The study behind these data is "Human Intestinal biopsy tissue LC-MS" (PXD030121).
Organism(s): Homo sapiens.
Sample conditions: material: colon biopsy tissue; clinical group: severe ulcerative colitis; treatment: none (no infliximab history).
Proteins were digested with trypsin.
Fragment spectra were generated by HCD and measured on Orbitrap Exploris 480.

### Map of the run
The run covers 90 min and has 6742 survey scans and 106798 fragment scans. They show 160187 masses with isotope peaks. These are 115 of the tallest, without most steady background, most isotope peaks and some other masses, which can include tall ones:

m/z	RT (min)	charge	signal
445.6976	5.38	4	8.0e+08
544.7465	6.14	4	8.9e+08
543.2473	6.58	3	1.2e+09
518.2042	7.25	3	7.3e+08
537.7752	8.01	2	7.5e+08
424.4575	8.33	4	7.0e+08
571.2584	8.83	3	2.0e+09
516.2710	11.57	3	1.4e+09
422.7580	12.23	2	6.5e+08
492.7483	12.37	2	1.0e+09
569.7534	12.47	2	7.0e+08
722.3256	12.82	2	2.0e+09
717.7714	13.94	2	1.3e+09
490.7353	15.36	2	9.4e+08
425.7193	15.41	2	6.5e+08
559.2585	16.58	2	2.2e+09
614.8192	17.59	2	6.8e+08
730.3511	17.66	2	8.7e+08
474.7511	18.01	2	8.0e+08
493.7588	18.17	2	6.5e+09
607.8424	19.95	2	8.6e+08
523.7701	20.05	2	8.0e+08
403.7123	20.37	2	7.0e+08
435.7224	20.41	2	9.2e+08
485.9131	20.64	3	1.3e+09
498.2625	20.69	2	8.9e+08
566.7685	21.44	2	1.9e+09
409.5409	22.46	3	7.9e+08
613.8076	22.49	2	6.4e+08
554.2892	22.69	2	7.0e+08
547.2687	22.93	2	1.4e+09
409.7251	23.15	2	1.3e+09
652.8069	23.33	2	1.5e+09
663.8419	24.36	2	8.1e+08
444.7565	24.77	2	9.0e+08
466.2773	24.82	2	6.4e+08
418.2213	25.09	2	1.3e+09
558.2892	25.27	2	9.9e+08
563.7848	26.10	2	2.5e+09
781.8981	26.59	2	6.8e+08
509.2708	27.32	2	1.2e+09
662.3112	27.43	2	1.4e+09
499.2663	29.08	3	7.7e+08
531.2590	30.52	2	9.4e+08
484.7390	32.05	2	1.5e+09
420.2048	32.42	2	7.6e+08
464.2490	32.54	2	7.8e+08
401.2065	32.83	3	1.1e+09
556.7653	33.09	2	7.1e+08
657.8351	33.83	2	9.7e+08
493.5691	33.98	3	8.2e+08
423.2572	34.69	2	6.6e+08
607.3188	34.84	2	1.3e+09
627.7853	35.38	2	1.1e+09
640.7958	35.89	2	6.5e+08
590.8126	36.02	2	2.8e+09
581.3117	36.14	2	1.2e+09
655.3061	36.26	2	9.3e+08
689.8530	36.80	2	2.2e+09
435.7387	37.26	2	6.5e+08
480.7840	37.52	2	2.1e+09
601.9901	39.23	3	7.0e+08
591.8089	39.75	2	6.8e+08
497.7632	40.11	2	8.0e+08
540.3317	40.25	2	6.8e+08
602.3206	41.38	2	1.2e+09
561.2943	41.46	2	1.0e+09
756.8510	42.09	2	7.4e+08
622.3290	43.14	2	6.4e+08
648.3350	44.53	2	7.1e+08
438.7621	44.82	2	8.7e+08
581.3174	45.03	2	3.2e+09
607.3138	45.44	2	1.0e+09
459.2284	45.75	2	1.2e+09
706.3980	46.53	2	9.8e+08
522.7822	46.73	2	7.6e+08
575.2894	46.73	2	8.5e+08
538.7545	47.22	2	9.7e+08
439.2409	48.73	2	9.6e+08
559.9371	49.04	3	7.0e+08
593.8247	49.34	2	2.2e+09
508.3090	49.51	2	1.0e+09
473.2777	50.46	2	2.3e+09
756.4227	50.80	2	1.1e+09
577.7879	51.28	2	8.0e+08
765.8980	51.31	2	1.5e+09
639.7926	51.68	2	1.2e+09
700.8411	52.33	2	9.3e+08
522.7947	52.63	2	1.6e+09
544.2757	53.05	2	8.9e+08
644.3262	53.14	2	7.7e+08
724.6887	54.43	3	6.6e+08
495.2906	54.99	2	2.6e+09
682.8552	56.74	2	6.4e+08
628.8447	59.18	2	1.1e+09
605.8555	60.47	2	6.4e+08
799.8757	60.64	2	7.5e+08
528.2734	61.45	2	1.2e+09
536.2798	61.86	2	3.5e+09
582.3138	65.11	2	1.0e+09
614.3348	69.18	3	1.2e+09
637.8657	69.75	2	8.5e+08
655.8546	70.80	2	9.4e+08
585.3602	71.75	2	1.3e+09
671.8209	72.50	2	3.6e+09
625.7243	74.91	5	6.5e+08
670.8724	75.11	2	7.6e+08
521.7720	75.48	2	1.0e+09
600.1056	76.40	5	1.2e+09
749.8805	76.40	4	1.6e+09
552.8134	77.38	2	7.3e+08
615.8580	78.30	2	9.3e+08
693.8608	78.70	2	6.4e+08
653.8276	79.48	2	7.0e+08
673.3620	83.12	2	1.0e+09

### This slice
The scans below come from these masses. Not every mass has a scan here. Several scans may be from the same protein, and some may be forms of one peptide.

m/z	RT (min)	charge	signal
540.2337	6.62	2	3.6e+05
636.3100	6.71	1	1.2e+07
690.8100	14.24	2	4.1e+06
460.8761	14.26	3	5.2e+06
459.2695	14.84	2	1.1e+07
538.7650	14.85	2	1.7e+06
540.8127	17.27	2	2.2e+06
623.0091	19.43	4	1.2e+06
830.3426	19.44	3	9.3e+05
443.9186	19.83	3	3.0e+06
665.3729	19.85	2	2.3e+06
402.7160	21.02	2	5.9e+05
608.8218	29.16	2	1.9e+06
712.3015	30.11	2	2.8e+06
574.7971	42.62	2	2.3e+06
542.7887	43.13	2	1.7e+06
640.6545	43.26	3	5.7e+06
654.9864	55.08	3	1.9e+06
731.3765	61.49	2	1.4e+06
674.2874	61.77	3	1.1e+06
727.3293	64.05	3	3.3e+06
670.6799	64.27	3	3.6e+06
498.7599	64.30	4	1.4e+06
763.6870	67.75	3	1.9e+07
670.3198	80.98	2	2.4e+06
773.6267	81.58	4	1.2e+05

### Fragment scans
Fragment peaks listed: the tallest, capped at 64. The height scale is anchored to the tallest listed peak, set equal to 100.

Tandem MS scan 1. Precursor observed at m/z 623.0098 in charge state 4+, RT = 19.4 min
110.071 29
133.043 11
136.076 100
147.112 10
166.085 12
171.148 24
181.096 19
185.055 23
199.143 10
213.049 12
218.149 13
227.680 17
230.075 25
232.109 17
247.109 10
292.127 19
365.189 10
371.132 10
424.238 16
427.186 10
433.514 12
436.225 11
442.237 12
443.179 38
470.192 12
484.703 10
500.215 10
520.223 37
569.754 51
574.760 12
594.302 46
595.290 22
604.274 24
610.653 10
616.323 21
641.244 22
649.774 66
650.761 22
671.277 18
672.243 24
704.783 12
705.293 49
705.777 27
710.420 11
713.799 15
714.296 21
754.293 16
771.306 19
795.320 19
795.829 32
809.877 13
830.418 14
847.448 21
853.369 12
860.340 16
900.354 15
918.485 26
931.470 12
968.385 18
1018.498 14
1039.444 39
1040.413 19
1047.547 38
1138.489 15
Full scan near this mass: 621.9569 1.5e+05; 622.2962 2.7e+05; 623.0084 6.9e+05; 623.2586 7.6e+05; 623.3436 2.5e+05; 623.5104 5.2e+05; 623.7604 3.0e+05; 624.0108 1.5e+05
Candidate sequences:
1) DNPTEDVEYQC(+57.02)VADNC(+57.02)HSHAK, 99%
Protein: Platelet endothelial cell adhesion molecule (PECAM1, P16284)
Peak labels: [(110.071, "imm H"), (133.043, "imm C(cam)"), (136.076, "imm Y"), (147.112, "y1+"), (213.049, "b2-NH3+"), (218.149, "y2+"), (230.075, "b2+"), (247.109, "y6+++"), (292.127, "int(YQ)"), (424.238, "y4-H2O+"), (427.186, "y7++"), (433.514, "y11+++"), (442.237, "y4+"), (484.703, "y8++"), (520.223, "y9++"), (569.754, "y10++"), (641.244, "y11-NH3++"), (649.774, "y11++"), (672.243, "b6+"), (704.783, "y12-H2O++"), (705.293, "y12-NH3++"), (713.799, "y12++"), (714.296, "y12++ isotope"), (754.293, "b7-NH3+"), (771.306, "b7+"), (795.320, "y13++"), (795.829, "y13++ isotope"), (853.369, "y7+"), (900.354, "b8+"), (968.385, "y8+"), (1039.444, "y9+"), (1138.489, "y10+")]

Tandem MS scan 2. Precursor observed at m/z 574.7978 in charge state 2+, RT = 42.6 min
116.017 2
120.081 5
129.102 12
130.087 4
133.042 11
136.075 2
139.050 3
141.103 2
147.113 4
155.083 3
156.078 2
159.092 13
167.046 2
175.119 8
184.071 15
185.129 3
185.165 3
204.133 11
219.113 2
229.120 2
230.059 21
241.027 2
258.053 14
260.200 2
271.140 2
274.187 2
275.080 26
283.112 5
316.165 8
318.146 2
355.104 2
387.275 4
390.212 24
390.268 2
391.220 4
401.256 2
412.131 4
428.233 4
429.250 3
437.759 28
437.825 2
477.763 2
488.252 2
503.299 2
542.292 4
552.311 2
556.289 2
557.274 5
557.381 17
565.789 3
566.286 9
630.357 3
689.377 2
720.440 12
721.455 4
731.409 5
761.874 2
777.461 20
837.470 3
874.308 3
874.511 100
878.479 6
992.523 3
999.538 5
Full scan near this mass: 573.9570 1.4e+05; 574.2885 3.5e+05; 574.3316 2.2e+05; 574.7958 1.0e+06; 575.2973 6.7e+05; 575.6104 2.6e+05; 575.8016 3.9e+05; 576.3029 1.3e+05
Candidate sequences:
1) C(+57.02)NPGYGLLVR, 99%
Protein: Kinesin-like protein KIF13B (KIF13B, Q9NQT8)
Peak labels: [(133.042, "a1+"), (136.075, "imm Y"), (155.083, "int(PG)"), (175.119, "y1+"), (258.053, "b2-NH3+"), (274.187, "y2+"), (275.080, "b2+"), (318.146, "int(PGY)"), (355.104, "b3-NH3+"), (387.275, "y3+"), (412.131, "b4-NH3+"), (429.250, "y8-NH3++"), (437.759, "y8++"), (488.252, "int(PGYGL)"), (557.381, "y5+"), (565.789, "precursor-H2O++"), (566.286, "precursor-NH3++"), (720.440, "y6+"), (777.461, "y7+"), (874.511, "y8+")]

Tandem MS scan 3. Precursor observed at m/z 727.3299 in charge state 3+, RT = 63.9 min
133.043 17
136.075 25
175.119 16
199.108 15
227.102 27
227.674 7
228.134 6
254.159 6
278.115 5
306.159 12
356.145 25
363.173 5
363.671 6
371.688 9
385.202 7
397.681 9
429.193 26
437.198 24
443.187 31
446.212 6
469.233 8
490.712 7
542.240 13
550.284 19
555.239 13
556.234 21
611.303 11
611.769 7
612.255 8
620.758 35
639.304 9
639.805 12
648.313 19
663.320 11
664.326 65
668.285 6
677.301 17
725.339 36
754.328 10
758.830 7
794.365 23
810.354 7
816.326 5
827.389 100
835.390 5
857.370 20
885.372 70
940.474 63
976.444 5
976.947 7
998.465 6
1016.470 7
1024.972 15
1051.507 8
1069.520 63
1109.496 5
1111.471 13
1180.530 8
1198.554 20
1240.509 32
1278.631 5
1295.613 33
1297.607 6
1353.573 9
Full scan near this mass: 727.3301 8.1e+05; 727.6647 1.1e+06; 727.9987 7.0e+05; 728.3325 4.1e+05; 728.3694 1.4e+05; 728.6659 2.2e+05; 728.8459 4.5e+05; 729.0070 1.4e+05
Candidate sequences:
1) MPRPENC(+57.02)PEELYNIMMR, 99%
Protein: Tyrosine-protein kinase HCK (HCK, P08631)
Peak labels: [(133.043, "imm C(cam)"), (136.075, "imm Y"), (175.119, "y1+"), (199.108, "int(PE-CO)"), (227.102, "int(PE)"), (228.134, "int(NI)"), (254.159, "int(PR)"), (278.115, "int(YN)"), (306.159, "y2+"), (356.145, "int(PEE)"), (363.173, "b6++"), (385.202, "b3+"), (437.198, "y3+"), (443.187, "b7++"), (550.284, "y4+"), (556.234, "b9++"), (611.303, "b5+"), (620.758, "b10++"), (639.304, "y10-H2O++"), (639.805, "y10-NH3++"), (648.313, "y10++"), (664.326, "y5+"), (677.301, "b11++"), (725.339, "b6+"), (754.328, "int(PRPENC(+57.02))"), (758.830, "b12++"), (810.354, "y6-NH3+"), (827.389, "y6+"), (857.370, "a7+"), (885.372, "b7+"), (940.474, "y7+"), (976.444, "y15++"), (976.947, "y15++ isotope"), (1016.470, "y16-NH3++"), (1024.972, "y16++"), (1051.507, "y8-H2O+"), (1069.520, "y8+"), (1111.471, "b9+"), (1198.554, "y9+"), (1240.509, "b10+"), (1295.613, "y10+")]

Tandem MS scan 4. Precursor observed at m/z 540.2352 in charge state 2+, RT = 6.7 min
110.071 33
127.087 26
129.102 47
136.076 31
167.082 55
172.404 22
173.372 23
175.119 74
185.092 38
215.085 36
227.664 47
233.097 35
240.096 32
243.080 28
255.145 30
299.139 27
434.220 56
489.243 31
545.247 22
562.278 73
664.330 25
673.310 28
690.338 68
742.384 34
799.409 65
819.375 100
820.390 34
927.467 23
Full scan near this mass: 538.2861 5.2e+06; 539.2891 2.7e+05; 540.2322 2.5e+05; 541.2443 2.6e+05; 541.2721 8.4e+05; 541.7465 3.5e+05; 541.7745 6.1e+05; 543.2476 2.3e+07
Candidate sequences:
1) EMEQQMQR, 95%
Protein: Carnitine O-palmitoyltransferase 1, liver isoform (CPT1A, P50416)
Peak labels: [(175.119, "y1+"), (233.097, "a2+"), (243.080, "b2-H2O+"), (434.220, "y3+"), (545.247, "y4-NH3+"), (562.278, "y4+"), (673.310, "y5-NH3+"), (690.338, "y5+"), (819.375, "y6+")]

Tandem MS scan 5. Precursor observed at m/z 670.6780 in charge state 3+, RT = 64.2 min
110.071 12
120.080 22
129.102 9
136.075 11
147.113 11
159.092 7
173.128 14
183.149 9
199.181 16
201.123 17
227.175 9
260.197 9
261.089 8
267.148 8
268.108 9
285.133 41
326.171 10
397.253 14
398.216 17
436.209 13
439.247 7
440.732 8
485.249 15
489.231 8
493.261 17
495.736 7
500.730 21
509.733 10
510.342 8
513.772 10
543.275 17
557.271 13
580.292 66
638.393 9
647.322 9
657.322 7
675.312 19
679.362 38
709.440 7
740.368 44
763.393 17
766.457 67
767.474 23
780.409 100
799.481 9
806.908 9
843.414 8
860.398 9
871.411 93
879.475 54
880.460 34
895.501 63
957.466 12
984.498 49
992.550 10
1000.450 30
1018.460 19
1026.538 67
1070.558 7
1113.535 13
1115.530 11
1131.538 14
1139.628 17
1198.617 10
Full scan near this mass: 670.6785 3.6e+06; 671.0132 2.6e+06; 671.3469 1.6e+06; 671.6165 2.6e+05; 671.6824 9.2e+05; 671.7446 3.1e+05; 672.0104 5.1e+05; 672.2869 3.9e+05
Candidate sequences:
1) FHISPTGMIMEGAQLHIK, 99%
Protein: Platelet endothelial cell adhesion molecule (PECAM1, P16284)
Peak labels: [(110.071, "imm H"), (120.080, "imm F"), (129.102, "y1-H2O+"), (147.113, "y1+"), (173.128, "int(IS-CO)"), (201.123, "int(IS)"), (260.197, "y2+"), (261.089, "int(ME)"), (285.133, "b2+"), (397.253, "y3+"), (398.216, "b3+"), (436.209, "b8++"), (439.247, "y8-H2O++"), (485.249, "b4+"), (510.342, "y4+"), (513.772, "y9++"), (638.393, "y5+"), (709.440, "y6+"), (740.368, "b7+"), (763.393, "y14++"), (766.457, "y7+"), (806.908, "y15++"), (843.414, "a8+"), (871.411, "b8+"), (895.501, "y8+"), (984.498, "b9+"), (1026.538, "y9+"), (1115.530, "b10+"), (1139.628, "y10+")]

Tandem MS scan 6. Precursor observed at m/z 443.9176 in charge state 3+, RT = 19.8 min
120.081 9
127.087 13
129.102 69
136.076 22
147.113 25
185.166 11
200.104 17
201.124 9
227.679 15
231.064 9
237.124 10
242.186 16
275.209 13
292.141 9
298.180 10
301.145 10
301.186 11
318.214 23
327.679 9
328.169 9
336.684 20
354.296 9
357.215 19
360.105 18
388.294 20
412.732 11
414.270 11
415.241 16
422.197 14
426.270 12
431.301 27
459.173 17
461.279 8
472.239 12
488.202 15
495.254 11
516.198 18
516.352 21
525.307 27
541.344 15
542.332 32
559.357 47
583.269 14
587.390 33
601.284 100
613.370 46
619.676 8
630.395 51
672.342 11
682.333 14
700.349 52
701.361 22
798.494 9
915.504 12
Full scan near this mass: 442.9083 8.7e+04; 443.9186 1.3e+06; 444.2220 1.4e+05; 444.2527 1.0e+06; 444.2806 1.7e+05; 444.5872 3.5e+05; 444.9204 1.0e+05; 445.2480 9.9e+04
Candidate sequences:
1) LKDDEVAQLK(+43.01)K, 90%
Protein: L-lactate dehydrogenase B chain (LDHB, P07195)
Peak labels: [(129.102, "y1-H2O+"), (147.113, "y1+"), (200.104, "int(AQ)"), (242.186, "b2+"), (292.141, "b5-H2O++"), (301.145, "b5++"), (301.186, "y2-NH3+"), (318.214, "y2+"), (357.215, "b3+"), (360.105, "int(DDE)"), (414.270, "y3-NH3+"), (431.301, "y3+"), (459.173, "int(DDEV)"), (472.239, "b4+"), (488.202, "int(KDDE)"), (541.344, "y4-H2O+"), (542.332, "y4-NH3+"), (559.357, "y4+"), (583.269, "b5-H2O+"), (601.284, "b5+"), (613.370, "y5-NH3+"), (630.395, "y5+"), (682.333, "b6-H2O+"), (700.349, "b6+")]

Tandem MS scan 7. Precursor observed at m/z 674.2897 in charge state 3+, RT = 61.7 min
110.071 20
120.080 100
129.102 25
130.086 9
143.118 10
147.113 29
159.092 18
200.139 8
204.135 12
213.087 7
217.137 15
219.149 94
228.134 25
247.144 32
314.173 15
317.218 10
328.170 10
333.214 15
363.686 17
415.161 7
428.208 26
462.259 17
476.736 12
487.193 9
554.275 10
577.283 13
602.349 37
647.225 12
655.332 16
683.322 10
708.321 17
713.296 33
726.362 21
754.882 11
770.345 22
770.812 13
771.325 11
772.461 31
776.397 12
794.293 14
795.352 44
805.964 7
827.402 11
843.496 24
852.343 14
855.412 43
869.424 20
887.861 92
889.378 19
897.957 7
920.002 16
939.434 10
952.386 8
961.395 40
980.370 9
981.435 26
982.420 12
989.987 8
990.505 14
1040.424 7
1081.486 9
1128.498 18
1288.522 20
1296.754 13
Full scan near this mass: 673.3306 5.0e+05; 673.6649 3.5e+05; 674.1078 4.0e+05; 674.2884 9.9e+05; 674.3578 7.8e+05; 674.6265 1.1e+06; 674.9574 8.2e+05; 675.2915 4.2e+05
Candidate sequences:
1) VFAYDHC(+57.02)FWSMDESVK, 99%
Protein: Kinesin-like protein KIF13B (KIF13B, Q9NQT8)
Peak labels: [(110.071, "imm H"), (120.080, "imm F"), (129.102, "y1-H2O+"), (130.086, "y1-NH3+"), (147.113, "y1+"), (159.092, "imm W"), (219.149, "a2+"), (247.144, "b2+"), (333.214, "y3+"), (462.259, "y4+"), (487.193, "int(AYDH)"), (577.283, "y5+"), (708.321, "y6+"), (713.296, "y11++"), (770.812, "y12++"), (795.352, "y7+"), (852.343, "y13++"), (887.861, "y14++"), (952.386, "y15-H2O++"), (961.395, "y15++"), (981.435, "y8+"), (1040.424, "b8+"), (1128.498, "y9+"), (1288.522, "y10+")]

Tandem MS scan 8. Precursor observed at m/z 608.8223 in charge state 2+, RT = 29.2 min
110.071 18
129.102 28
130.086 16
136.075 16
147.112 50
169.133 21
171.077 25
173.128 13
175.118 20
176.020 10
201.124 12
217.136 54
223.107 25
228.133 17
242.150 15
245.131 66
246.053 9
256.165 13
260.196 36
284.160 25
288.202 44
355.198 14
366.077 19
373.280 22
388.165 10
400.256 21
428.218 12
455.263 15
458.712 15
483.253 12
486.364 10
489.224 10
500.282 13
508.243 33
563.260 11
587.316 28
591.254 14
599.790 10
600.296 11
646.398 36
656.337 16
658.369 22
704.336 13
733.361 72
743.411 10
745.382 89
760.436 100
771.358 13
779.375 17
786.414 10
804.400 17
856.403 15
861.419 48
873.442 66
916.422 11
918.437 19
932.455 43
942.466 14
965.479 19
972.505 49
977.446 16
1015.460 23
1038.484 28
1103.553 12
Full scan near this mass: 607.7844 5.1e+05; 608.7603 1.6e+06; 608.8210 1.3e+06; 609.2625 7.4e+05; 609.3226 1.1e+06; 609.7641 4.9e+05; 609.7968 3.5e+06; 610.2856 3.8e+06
Candidate sequences:
1) IMVQSASPDIR, 99%
Protein: Kinesin-like protein KIF13B (KIF13B, Q9NQT8)
Peak labels: [(175.118, "y1+"), (217.136, "a2+"), (245.131, "b2+"), (288.202, "y2+"), (428.218, "y8-H2O++"), (483.253, "y4-NH3+"), (500.282, "y4+"), (587.316, "y5+"), (745.382, "y7+"), (873.442, "y8+"), (972.505, "y9+"), (1103.553, "y10+")]

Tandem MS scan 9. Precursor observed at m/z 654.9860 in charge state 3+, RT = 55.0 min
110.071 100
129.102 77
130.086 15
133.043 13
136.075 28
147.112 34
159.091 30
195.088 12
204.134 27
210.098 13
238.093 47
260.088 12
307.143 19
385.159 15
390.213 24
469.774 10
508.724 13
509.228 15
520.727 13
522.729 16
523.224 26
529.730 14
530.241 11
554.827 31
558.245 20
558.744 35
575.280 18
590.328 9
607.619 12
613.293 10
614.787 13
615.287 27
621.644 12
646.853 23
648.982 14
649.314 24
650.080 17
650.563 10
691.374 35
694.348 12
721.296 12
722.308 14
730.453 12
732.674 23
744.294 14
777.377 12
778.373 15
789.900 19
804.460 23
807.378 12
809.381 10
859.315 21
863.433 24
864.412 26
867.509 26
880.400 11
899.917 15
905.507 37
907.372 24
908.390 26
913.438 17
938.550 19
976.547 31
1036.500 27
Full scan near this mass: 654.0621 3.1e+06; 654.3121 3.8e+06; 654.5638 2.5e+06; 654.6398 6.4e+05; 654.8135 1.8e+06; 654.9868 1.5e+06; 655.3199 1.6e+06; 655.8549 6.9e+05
Candidate sequences:
1) (+43.01)-GHFTEEDKATITSLWGK, 90%
Protein: Hemoglobin subunit gamma-2 (HBG2, P69892) (or a close relative)
Peak labels: [(110.071, "imm H"), (129.102, "y1-H2O+"), (130.086, "y1-NH3+"), (147.112, "y1+"), (159.091, "imm W"), (204.134, "y2+"), (210.098, "a2+"), (238.093, "b2+"), (385.159, "b3+"), (390.213, "y3+"), (520.727, "b9-H2O++"), (529.730, "b9++"), (590.328, "y5+"), (621.644, "y16+++"), (648.982, "precursor-H2O+++"), (649.314, "precursor-NH3+++"), (691.374, "y6+"), (744.294, "b6+"), (778.373, "b14-H2O++"), (789.900, "y14++"), (804.460, "y7+"), (859.315, "b7+"), (863.433, "y15++"), (899.917, "b16-H2O++"), (905.507, "y8+"), (976.547, "y9+")]

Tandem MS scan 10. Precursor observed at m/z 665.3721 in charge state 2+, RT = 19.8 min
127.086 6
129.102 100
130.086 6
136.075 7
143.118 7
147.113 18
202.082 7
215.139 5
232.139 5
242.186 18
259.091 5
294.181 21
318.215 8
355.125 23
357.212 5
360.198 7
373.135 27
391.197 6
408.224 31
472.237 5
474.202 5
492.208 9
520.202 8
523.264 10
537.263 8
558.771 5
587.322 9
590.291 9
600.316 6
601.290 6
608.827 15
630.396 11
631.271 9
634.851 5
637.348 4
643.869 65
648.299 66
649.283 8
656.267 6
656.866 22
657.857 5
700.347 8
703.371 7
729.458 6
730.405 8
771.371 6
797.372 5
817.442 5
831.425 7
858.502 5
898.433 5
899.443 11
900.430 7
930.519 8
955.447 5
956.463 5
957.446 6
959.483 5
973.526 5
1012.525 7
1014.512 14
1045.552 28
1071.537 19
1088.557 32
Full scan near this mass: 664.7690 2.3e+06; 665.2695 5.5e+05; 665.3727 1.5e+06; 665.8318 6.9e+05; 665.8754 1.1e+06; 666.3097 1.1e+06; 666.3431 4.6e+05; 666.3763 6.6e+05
The same neutral mass as scan 6, in a different charge state and at about the same time. Shared peaks include scan 6's b2+, b3+, b4+, b6+, y1+, y2+ and y5+.
Candidate sequences:
1) LKDDEVAQLK(+43.01)K, 90%
Protein: L-lactate dehydrogenase B chain (LDHB, P07195)
Peak labels: [(129.102, "y1-H2O+"), (130.086, "y1-NH3+"), (147.113, "y1+"), (242.186, "b2+"), (318.215, "y2+"), (357.212, "b3+"), (472.237, "b4+"), (600.316, "y10-NH3++"), (608.827, "y10++"), (630.396, "y5+"), (700.347, "b6+"), (729.458, "y6+"), (858.502, "y7+"), (899.443, "b8+"), (973.526, "y8+"), (1012.525, "b9+"), (1071.537, "y9-NH3+"), (1088.557, "y9+")]

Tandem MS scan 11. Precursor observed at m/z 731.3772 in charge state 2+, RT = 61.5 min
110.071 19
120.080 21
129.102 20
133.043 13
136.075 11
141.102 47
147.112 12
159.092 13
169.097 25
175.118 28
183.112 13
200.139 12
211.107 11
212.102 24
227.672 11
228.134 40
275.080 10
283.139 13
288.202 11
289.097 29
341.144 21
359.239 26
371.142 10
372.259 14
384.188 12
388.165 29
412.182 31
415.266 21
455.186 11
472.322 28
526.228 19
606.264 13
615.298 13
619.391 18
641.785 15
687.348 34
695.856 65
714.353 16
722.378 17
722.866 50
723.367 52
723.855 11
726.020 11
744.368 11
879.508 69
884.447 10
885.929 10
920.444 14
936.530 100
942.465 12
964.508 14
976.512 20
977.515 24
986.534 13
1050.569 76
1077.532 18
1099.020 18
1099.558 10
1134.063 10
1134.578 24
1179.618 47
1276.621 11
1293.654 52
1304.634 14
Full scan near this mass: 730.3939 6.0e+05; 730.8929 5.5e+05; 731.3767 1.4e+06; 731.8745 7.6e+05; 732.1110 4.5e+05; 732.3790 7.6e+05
Candidate sequences:
1) APNENGPYFLALR, 99%
Protein: Lysosomal phospholipase A and acyltransferase (PLA2G15, Q8NCC3)
Peak labels: [(120.080, "imm F"), (136.075, "imm Y"), (141.102, "a2+"), (169.097, "b2+"), (175.118, "y1+"), (212.102, "int(PN)"), (283.139, "b3+"), (288.202, "y2+"), (341.144, "int(PNE)"), (359.239, "y3+"), (384.188, "a4+"), (412.182, "b4+"), (455.186, "int(PNEN)"), (472.322, "y4+"), (526.228, "b5+"), (619.391, "y5+"), (687.348, "y12-NH3++"), (695.856, "y12++"), (722.866, "precursor-NH3++"), (723.367, "precursor-NH3++ isotope"), (879.508, "y7+"), (936.530, "y8+"), (1050.569, "y9+"), (1179.618, "y10+"), (1276.621, "y11-NH3+"), (1293.654, "y11+")]

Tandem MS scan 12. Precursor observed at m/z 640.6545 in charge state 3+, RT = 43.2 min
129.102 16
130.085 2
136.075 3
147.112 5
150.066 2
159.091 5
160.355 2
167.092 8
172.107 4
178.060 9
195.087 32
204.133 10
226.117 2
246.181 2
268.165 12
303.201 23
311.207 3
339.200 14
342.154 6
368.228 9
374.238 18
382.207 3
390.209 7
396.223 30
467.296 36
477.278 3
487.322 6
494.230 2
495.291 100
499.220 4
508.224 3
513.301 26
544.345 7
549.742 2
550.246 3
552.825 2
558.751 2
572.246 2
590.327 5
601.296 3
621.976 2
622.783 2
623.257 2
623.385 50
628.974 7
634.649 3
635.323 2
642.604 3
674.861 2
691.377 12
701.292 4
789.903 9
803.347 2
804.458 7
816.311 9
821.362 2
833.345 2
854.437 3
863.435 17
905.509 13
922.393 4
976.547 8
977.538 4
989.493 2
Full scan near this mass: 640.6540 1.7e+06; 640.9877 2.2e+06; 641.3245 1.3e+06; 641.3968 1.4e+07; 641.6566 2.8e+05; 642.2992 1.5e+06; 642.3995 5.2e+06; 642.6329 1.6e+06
Relative to scan 9, this peptide measures about 42.99 Da lighter. Recurring here: scan 9's y3+, y5+, y6+, y7+, y8+, y9+, y14++ and y15++. Moved by the same mass, divided by the ion's charge: that scan's b6+ to 701.292, b7+ to 816.311, b9++ to 508.224.
Candidate sequences:
1) GHFTEEDKATITSLWGK, 99%
Protein: Hemoglobin subunit gamma-2 (HBG2, P69892) (or a close relative)
Peak labels: [(129.102, "y1-H2O+"), (130.085, "y1-NH3+"), (147.112, "y1+"), (159.091, "imm W"), (167.092, "a2+"), (195.087, "b2+"), (204.133, "y2+"), (342.154, "b3+"), (390.209, "y3+"), (499.220, "b9-H2O++"), (508.224, "b9++"), (549.742, "b10-H2O++"), (550.246, "b10-NH3++"), (552.825, "y10++"), (558.751, "b10++"), (572.246, "b5+"), (590.327, "y5+"), (634.649, "precursor-H2O+++"), (674.861, "y12++"), (691.377, "y6+"), (701.292, "b6+"), (789.903, "y14++"), (804.458, "y7+"), (816.311, "b7+"), (854.437, "y15-H2O++"), (863.435, "y15++"), (905.509, "y8+"), (976.547, "y9+")]

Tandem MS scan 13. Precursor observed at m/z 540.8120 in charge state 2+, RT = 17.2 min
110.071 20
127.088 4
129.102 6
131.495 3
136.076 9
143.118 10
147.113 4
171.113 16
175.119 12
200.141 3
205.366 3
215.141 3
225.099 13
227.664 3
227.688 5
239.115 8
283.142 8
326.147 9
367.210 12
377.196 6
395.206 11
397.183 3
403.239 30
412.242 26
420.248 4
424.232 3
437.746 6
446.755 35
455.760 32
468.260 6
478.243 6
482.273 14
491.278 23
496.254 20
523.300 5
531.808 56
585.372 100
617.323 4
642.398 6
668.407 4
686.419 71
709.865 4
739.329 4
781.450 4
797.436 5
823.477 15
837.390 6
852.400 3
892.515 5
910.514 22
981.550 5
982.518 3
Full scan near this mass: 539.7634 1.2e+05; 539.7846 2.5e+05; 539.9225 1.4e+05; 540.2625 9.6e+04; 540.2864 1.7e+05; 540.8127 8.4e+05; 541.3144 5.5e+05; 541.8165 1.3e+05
Candidate sequences:
1) VASHTPSLLR, 99%
Protein: BH3-interacting domain death agonist (BID, P55957)
Peak labels: [(110.071, "imm H"), (143.118, "a2+"), (171.113, "b2+"), (175.119, "y1+"), (225.099, "int(SH)"), (239.115, "int(HT)"), (326.147, "int(SHT)"), (367.210, "a4+"), (377.196, "b4-H2O+"), (395.206, "b4+"), (397.183, "int(ASHT)"), (403.239, "y7-H2O++"), (412.242, "y7++"), (446.755, "y8-H2O++"), (455.760, "y8++"), (468.260, "a5+"), (478.243, "b5-H2O+"), (482.273, "y9-H2O++"), (491.278, "y9++"), (496.254, "b5+"), (531.808, "precursor-H2O++"), (585.372, "y5+"), (668.407, "y6-H2O+"), (686.419, "y6+"), (823.477, "y7+"), (910.514, "y8+"), (981.550, "y9+")]

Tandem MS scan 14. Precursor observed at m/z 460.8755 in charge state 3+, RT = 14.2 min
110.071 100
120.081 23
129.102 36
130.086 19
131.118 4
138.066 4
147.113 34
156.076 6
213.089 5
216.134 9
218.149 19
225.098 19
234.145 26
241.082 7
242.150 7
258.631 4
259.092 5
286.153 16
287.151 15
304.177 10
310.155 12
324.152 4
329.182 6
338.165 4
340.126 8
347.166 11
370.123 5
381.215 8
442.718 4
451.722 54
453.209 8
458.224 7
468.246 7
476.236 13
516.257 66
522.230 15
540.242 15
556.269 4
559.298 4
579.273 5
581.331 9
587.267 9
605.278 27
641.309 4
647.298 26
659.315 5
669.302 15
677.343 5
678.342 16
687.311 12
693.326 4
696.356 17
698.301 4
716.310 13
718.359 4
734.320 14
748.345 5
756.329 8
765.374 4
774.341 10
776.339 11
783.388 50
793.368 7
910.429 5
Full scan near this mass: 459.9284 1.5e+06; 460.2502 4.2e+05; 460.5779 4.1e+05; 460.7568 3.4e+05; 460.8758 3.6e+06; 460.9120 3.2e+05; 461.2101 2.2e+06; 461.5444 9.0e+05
Candidate sequences:
1) FRPDMEEEEAK, 99%
Protein: Proteasome subunit beta type-7 (PSMB7, Q99436)
Peak labels: [(120.081, "imm F"), (129.102, "y1-H2O+"), (130.086, "y1-NH3+"), (147.113, "y1+"), (218.149, "y2+"), (258.631, "b4++"), (287.151, "b2-NH3+"), (304.177, "b2+"), (324.152, "b5++"), (329.182, "y3-H2O+"), (458.224, "y4-H2O+"), (476.236, "y4+"), (516.257, "b4+"), (587.267, "y5-H2O+"), (605.278, "y5+"), (647.298, "b5+"), (716.310, "y6-H2O+"), (734.320, "y6+"), (748.345, "a6+"), (776.339, "b6+")]

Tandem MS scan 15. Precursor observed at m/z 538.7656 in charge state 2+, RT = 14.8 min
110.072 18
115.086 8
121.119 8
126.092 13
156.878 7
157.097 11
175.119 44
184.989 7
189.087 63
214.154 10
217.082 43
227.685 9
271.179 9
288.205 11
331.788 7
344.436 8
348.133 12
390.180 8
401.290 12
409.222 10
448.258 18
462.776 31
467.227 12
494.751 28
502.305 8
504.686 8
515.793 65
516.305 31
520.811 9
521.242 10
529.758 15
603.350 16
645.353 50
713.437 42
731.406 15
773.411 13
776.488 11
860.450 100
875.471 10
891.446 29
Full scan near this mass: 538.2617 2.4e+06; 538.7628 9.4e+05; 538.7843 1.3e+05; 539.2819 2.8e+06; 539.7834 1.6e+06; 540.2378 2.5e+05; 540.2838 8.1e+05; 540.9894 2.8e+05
Candidate sequences:
1) SESQEDIIR, 99%
Protein: BH3-interacting domain death agonist (BID, P55957)
Peak labels: [(175.119, "y1+"), (189.087, "a2+"), (217.082, "b2+"), (271.179, "y2-NH3+"), (288.205, "y2+"), (401.290, "y3+"), (516.305, "y4+"), (529.758, "precursor-H2O++"), (645.353, "y5+"), (773.411, "y6+"), (860.450, "y7+")]

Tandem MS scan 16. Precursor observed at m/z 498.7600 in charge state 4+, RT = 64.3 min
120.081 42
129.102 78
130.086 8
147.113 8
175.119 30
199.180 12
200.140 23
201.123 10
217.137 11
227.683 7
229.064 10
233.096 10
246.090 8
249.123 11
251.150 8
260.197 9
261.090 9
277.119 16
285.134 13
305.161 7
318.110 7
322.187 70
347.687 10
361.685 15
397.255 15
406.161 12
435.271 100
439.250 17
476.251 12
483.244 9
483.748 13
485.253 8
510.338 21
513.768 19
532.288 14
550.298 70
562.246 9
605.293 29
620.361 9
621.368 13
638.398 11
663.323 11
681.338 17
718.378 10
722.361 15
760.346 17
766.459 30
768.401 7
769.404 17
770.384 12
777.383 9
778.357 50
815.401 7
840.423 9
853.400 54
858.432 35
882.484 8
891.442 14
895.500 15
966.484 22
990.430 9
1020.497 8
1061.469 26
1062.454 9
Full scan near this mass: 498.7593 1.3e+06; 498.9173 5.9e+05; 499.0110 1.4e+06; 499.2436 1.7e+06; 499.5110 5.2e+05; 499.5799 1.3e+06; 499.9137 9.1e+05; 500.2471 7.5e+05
Compared with scan 5, this peptide measures about 18.00 Da lighter. Shared peaks include that scan's y1+, y2+, y3+, y4+, y5+, y7+, y8+ and y9++. Shifted by that mass: scan 5's b7+ to 722.361, b8+ to 853.400, b9+ to 966.484.
Candidate sequences:
1) FHISPT(-18.01)GMIMEGAQLHIK, 80%
2) FHIS(-18.01)PTGMIMEGAQLHIK, 5%
Protein: Platelet endothelial cell adhesion molecule (PECAM1, P16284)
Peak labels for the first candidate: [(120.081, "imm F"), (129.102, "y1-H2O+"), (130.086, "y1-NH3+"), (147.113, "y1+"), (260.197, "y2+"), (285.134, "b2+"), (318.110, "int(MEG)"), (361.685, "b7++"), (397.255, "y3+"), (439.250, "y8-H2O++"), (483.748, "b9++"), (485.253, "b4+"), (510.338, "y4+"), (513.768, "y9++"), (621.368, "y5-NH3+"), (638.398, "y5+"), (722.361, "b7+"), (766.459, "y7+"), (853.400, "b8+"), (895.500, "y8+"), (966.484, "b9+")]

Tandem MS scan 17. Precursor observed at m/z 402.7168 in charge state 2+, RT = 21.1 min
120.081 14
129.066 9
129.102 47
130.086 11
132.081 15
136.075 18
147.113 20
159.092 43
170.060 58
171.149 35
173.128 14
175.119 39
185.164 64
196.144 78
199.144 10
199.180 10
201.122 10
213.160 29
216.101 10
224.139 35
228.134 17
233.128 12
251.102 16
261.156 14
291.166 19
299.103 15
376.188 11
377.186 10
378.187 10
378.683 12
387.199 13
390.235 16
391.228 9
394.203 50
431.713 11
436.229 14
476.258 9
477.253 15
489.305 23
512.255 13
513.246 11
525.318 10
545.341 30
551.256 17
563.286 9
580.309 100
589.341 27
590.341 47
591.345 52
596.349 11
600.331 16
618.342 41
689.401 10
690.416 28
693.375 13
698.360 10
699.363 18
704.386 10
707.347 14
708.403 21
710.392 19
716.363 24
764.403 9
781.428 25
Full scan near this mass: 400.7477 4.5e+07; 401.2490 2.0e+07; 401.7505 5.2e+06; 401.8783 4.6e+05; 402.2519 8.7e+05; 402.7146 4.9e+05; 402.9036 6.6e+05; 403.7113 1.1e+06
Candidate sequences:
1) WEVVGSK, 99%
Protein: LIM domain-containing protein 1 (LIMD1, Q9UGP4)
Peak labels: [(129.102, "y1-H2O+"), (130.086, "y1-NH3+"), (147.113, "y1+"), (159.092, "imm W"), (291.166, "y3+"), (387.199, "a3+"), (390.235, "y4+"), (394.203, "precursor-NH3++"), (489.305, "y5+"), (600.331, "y6-H2O+"), (618.342, "y6+")]

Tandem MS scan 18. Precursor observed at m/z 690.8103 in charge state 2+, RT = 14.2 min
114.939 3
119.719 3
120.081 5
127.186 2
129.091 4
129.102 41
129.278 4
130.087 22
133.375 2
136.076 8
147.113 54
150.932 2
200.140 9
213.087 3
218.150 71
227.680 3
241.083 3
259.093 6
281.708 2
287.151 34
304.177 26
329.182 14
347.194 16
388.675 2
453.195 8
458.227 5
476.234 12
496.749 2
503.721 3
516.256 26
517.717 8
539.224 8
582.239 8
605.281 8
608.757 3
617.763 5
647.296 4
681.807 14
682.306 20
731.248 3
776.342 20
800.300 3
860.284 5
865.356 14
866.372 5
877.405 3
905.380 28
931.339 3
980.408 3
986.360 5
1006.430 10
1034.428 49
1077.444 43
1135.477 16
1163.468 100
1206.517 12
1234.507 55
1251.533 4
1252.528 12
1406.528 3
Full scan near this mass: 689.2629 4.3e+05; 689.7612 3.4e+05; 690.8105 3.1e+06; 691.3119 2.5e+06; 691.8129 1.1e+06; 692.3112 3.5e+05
Same neutral mass as scan 14, at another charge and at about the same time. Recurring here: that scan's b2+, b4+, b5+, b6+, y1+, y2+, y4+ and y5+.
Candidate sequences:
1) FRPDMEEEEAK, 99%
Protein: Proteasome subunit beta type-7 (PSMB7, Q99436)
Peak labels: [(120.081, "imm F"), (129.102, "y1-H2O+"), (130.087, "y1-NH3+"), (147.113, "y1+"), (200.140, "y2-H2O+"), (213.087, "int(PD)"), (218.150, "y2+"), (241.083, "int(EE-H2O)"), (259.093, "int(EE)"), (287.151, "b2-NH3+"), (304.177, "b2+"), (329.182, "y3-H2O+"), (347.194, "y3+"), (388.675, "b6++"), (453.195, "b7++"), (458.227, "y4-H2O+"), (476.234, "y4+"), (516.256, "b4+"), (517.717, "b8++"), (539.224, "y9++"), (582.239, "b9++"), (605.281, "y5+"), (608.757, "b10-H2O++"), (617.763, "b10++"), (647.296, "b5+"), (681.807, "precursor-H2O++"), (682.306, "precursor-H2O++ isotope"), (776.342, "b6+"), (865.356, "y7+"), (905.380, "b7+"), (1006.430, "a8+"), (1034.428, "b8+"), (1077.444, "y9+"), (1135.477, "a9+"), (1163.468, "b9+"), (1206.517, "a10+"), (1234.507, "b10+")]

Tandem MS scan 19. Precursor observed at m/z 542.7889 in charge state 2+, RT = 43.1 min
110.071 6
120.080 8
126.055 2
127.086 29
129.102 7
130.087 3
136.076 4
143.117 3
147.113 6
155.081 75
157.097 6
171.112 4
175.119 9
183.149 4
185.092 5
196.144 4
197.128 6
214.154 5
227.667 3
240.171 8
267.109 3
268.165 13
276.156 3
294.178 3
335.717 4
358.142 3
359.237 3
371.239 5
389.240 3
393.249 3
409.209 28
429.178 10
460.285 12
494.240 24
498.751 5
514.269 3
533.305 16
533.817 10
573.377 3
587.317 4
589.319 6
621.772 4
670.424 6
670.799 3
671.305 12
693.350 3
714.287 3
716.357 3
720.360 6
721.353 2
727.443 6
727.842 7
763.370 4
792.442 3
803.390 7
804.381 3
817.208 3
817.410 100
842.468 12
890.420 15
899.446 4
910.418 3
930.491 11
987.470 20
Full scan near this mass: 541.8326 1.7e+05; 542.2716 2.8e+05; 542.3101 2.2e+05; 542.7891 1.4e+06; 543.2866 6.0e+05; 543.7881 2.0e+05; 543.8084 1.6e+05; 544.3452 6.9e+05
Candidate sequences:
1) GPLPMEAIEK, 99%
Protein: Coiled-coil and C2 domain-containing protein 1A (CC2D1A, Q6P1N0)
Peak labels: [(127.086, "a2+"), (129.102, "y1-H2O+"), (130.087, "y1-NH3+"), (147.113, "y1+"), (155.081, "b2+"), (240.171, "a3+"), (268.165, "b3+"), (276.156, "y2+"), (358.142, "int(PME)"), (389.240, "y3+"), (409.209, "y7++"), (429.178, "int(PMEA)"), (514.269, "y9++"), (589.319, "y5+"), (671.305, "int(PMEAIE)"), (720.360, "y6+"), (817.410, "y7+"), (930.491, "y8+")]

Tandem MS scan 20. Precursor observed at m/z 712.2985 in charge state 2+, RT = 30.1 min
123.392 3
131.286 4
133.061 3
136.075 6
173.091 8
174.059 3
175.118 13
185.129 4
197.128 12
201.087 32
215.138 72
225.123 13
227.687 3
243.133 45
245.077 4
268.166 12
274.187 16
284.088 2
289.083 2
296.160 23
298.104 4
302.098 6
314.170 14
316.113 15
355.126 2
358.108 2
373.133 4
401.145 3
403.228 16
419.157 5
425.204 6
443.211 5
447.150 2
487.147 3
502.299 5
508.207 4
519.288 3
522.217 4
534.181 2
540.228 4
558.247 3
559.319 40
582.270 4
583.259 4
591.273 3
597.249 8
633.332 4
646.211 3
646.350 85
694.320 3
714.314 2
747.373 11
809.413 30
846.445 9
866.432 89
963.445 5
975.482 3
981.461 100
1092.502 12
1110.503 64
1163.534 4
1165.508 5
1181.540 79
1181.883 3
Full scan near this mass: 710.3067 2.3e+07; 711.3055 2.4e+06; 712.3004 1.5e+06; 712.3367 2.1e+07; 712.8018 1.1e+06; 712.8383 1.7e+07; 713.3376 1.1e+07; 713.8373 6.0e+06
Candidate sequences:
1) (+42.01)-MDC(+57.02)EVNNGSSLR, 90%
Protein: BH3-interacting domain death agonist (BID, P55957)
Peak labels: [(174.059, "b1+"), (175.118, "y1+"), (289.083, "b2+"), (519.288, "y5+"), (633.332, "y6+"), (747.373, "y7+"), (846.445, "y8+"), (975.482, "y9+")]
Further peaks fit a co-eluting peptide: ELAEDGYSGVEVR/2 at m/z 712.34, with b2+ 243.133, y2+ 274.187, b3+ 314.170, y3+ 403.228, b4+ 443.211, y4+ 502.299, y5+ 559.319, y6+ 646.350, y7+ 809.413, y8+ 866.432, y9+ 981.461, y10+ 1110.503, y11+ 1181.540

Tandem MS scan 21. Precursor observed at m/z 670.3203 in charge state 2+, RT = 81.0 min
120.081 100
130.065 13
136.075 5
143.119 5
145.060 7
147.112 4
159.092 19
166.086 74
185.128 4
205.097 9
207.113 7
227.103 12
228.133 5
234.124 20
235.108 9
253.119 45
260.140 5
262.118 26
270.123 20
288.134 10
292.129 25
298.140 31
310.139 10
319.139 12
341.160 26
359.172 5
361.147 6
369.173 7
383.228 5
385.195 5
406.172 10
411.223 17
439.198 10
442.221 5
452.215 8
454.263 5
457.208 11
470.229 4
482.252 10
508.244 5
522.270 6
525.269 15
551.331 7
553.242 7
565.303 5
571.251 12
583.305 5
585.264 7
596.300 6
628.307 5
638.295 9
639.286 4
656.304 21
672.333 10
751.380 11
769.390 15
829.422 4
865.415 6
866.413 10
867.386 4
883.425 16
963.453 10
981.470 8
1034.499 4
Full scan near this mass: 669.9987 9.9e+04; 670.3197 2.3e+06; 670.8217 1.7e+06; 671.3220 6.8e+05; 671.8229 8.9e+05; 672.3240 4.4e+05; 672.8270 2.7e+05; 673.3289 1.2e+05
Candidate sequences:
1) WTAPEAINFGSF, 99%
Protein: Tyrosine-protein kinase HCK (HCK, P08631)
Peak labels: [(120.081, "imm F"), (145.060, "int(GS)"), (159.092, "imm W"), (166.086, "y1+"), (185.128, "int(AI)"), (205.097, "int(FG)"), (227.103, "int(PE)"), (228.133, "int(IN)"), (234.124, "int(NF-CO)"), (235.108, "y2-H2O+"), (253.119, "y2+"), (260.140, "a2+"), (262.118, "int(NF)"), (270.123, "b2-H2O+"), (288.134, "b2+"), (292.129, "y3-H2O+"), (298.140, "int(APE)"), (310.139, "y3+"), (319.139, "int(NFG)"), (341.160, "b3-H2O+"), (359.172, "b3+"), (406.172, "int(NFGS)"), (411.223, "int(PEAI)"), (439.198, "y4-H2O+"), (457.208, "y4+"), (525.269, "int(PEAIN)"), (553.242, "y5-H2O+"), (571.251, "y5+"), (585.264, "b5+"), (628.307, "a6+"), (638.295, "b6-H2O+"), (656.304, "b6+"), (672.333, "int(PEAINF)"), (751.380, "b7-H2O+"), (769.390, "b7+"), (865.415, "b8-H2O+"), (866.413, "b8-NH3+"), (867.386, "y8-NH3+"), (883.425, "b8+"), (963.453, "y9-H2O+"), (981.470, "y9+"), (1034.499, "y10-H2O+")]

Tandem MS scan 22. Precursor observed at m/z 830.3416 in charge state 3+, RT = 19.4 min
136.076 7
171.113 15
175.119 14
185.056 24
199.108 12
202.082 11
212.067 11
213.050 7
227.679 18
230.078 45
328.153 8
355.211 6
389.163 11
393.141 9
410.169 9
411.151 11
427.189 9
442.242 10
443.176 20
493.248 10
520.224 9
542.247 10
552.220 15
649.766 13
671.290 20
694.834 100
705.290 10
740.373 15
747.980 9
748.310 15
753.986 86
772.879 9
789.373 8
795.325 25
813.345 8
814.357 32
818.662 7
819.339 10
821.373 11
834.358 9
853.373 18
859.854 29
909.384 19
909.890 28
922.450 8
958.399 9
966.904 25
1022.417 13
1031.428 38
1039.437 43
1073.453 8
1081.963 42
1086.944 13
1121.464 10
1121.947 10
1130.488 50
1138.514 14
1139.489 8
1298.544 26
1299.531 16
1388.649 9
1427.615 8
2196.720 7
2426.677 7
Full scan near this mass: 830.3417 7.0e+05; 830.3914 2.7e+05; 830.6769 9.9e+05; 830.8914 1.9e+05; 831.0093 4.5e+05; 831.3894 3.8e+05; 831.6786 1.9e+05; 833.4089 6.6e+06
The same neutral mass as scan 1, at another charge and at about the same time. Shared peaks include scan 1's y4+, y7+, y7++, y9+, y9++, y10+, y11++ and y13++.
Candidate sequences:
1) DNPTEDVEYQC(+57.02)VADNC(+57.02)HSHAK, 99%
Protein: Platelet endothelial cell adhesion molecule (PECAM1, P16284)
Peak labels: [(136.076, "imm Y"), (171.113, "int(VA)"), (199.108, "int(PT)"), (202.082, "a2+"), (212.067, "b2-H2O+"), (213.050, "b2-NH3+"), (230.078, "b2+"), (328.153, "int(PTE)"), (355.211, "y3+"), (410.169, "b4-H2O+"), (411.151, "b4-NH3+"), (427.189, "y7++"), (442.242, "y4+"), (443.176, "int(PTED)"), (520.224, "y9++"), (542.247, "int(PTEDV)"), (649.766, "y11++"), (671.290, "int(PTEDVE)"), (705.290, "y12-NH3++"), (753.986, "y19+++"), (795.325, "y13++"), (853.373, "y7+"), (859.854, "y14++"), (909.384, "y15++"), (909.890, "y15++ isotope"), (958.399, "y16-NH3++"), (966.904, "y16++"), (1022.417, "y9-NH3+"), (1031.428, "y17++"), (1039.437, "y9+"), (1073.453, "y18-NH3++"), (1081.963, "y18++"), (1121.464, "y10-NH3+"), (1121.947, "y19-NH3++"), (1130.488, "y19++"), (1138.514, "y10+"), (1298.544, "y11+")]

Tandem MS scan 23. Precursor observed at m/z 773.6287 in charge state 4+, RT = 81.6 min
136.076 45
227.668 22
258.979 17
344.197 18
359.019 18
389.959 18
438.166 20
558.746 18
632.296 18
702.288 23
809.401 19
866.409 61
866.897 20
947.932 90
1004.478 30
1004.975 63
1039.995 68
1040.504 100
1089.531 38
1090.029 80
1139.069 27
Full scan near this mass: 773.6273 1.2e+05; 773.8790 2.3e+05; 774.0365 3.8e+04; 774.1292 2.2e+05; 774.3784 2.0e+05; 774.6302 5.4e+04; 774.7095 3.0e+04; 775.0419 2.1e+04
Candidate sequences:
1) EAGSEDIIVVALYDYEAIHHEDLSFQK, 90%
Protein: Tyrosine-protein kinase HCK (HCK, P08631)
Peak labels: [(136.076, "imm Y"), (632.296, "y15+++"), (702.288, "b7+"), (866.409, "y7+"), (947.932, "y15++"), (1004.478, "y16++"), (1004.975, "y16++ isotope"), (1039.995, "y17++"), (1040.504, "y17++ isotope"), (1089.531, "y18++"), (1090.029, "y18++ isotope"), (1139.069, "y19++")]

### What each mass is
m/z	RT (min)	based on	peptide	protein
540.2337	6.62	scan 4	EMEQQMQR	CPT1A
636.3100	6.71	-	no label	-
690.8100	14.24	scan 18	FRPDMEEEEAK	PSMB7
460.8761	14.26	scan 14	FRPDMEEEEAK	PSMB7
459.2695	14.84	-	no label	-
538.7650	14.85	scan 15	SESQEDIIR	BID
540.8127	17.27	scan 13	VASHTPSLLR	BID
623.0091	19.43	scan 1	DNPTEDVEYQC(+57.02)VADNC(+57.02)HSHAK	PECAM1
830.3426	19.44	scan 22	DNPTEDVEYQC(+57.02)VADNC(+57.02)HSHAK	PECAM1
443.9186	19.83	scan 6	LKDDEVAQLK(+43.01)K	LDHB
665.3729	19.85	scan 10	LKDDEVAQLK(+43.01)K	LDHB
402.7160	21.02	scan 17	WEVVGSK	LIMD1
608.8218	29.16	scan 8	IMVQSASPDIR	KIF13B
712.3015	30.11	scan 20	(+42.01)-MDC(+57.02)EVNNGSSLR	BID
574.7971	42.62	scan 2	C(+57.02)NPGYGLLVR	KIF13B
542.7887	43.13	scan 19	GPLPMEAIEK	CC2D1A
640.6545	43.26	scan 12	GHFTEEDKATITSLWGK	HBG2 (or a close relative)
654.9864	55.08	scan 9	(+43.01)-GHFTEEDKATITSLWGK	HBG2 (or a close relative)
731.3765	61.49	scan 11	APNENGPYFLALR	PLA2G15
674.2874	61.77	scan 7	VFAYDHC(+57.02)FWSMDESVK	KIF13B
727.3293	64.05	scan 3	MPRPENC(+57.02)PEELYNIMMR	HCK
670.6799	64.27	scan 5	FHISPTGMIMEGAQLHIK	PECAM1
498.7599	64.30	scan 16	FHISPT(-18.01)GMIMEGAQLHIK (site uncertain)	PECAM1
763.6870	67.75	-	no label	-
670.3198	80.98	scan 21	WTAPEAINFGSF	HCK
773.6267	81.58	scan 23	EAGSEDIIVVALYDYEAIHHEDLSFQK	HCK

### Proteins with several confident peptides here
- Scans 1, 5, 16 and 22: 2 peptides of Platelet endothelial cell adhesion molecule (PECAM1, P16284). These scans cover residues 238-255 and 466-486 of its 738 residues.
- Scans 2, 7 and 8: 3 peptides of Kinesin-like protein KIF13B (KIF13B, Q9NQT8). These scans cover residues 55-70, 1491-1501 and 1754-1763 of its 1826 residues.
- Scans 3, 21 and 23: 3 peptides of Tyrosine-protein kinase HCK (HCK, P08631). These scans cover residues 75-101, 423-434 and 476-492 of its 526 residues.
- Scans 13, 15 and 20: 3 peptides of BH3-interacting domain death agonist (BID, P55957). These scans cover residues 1-12, 76-84 and 159-168 of its 195 residues.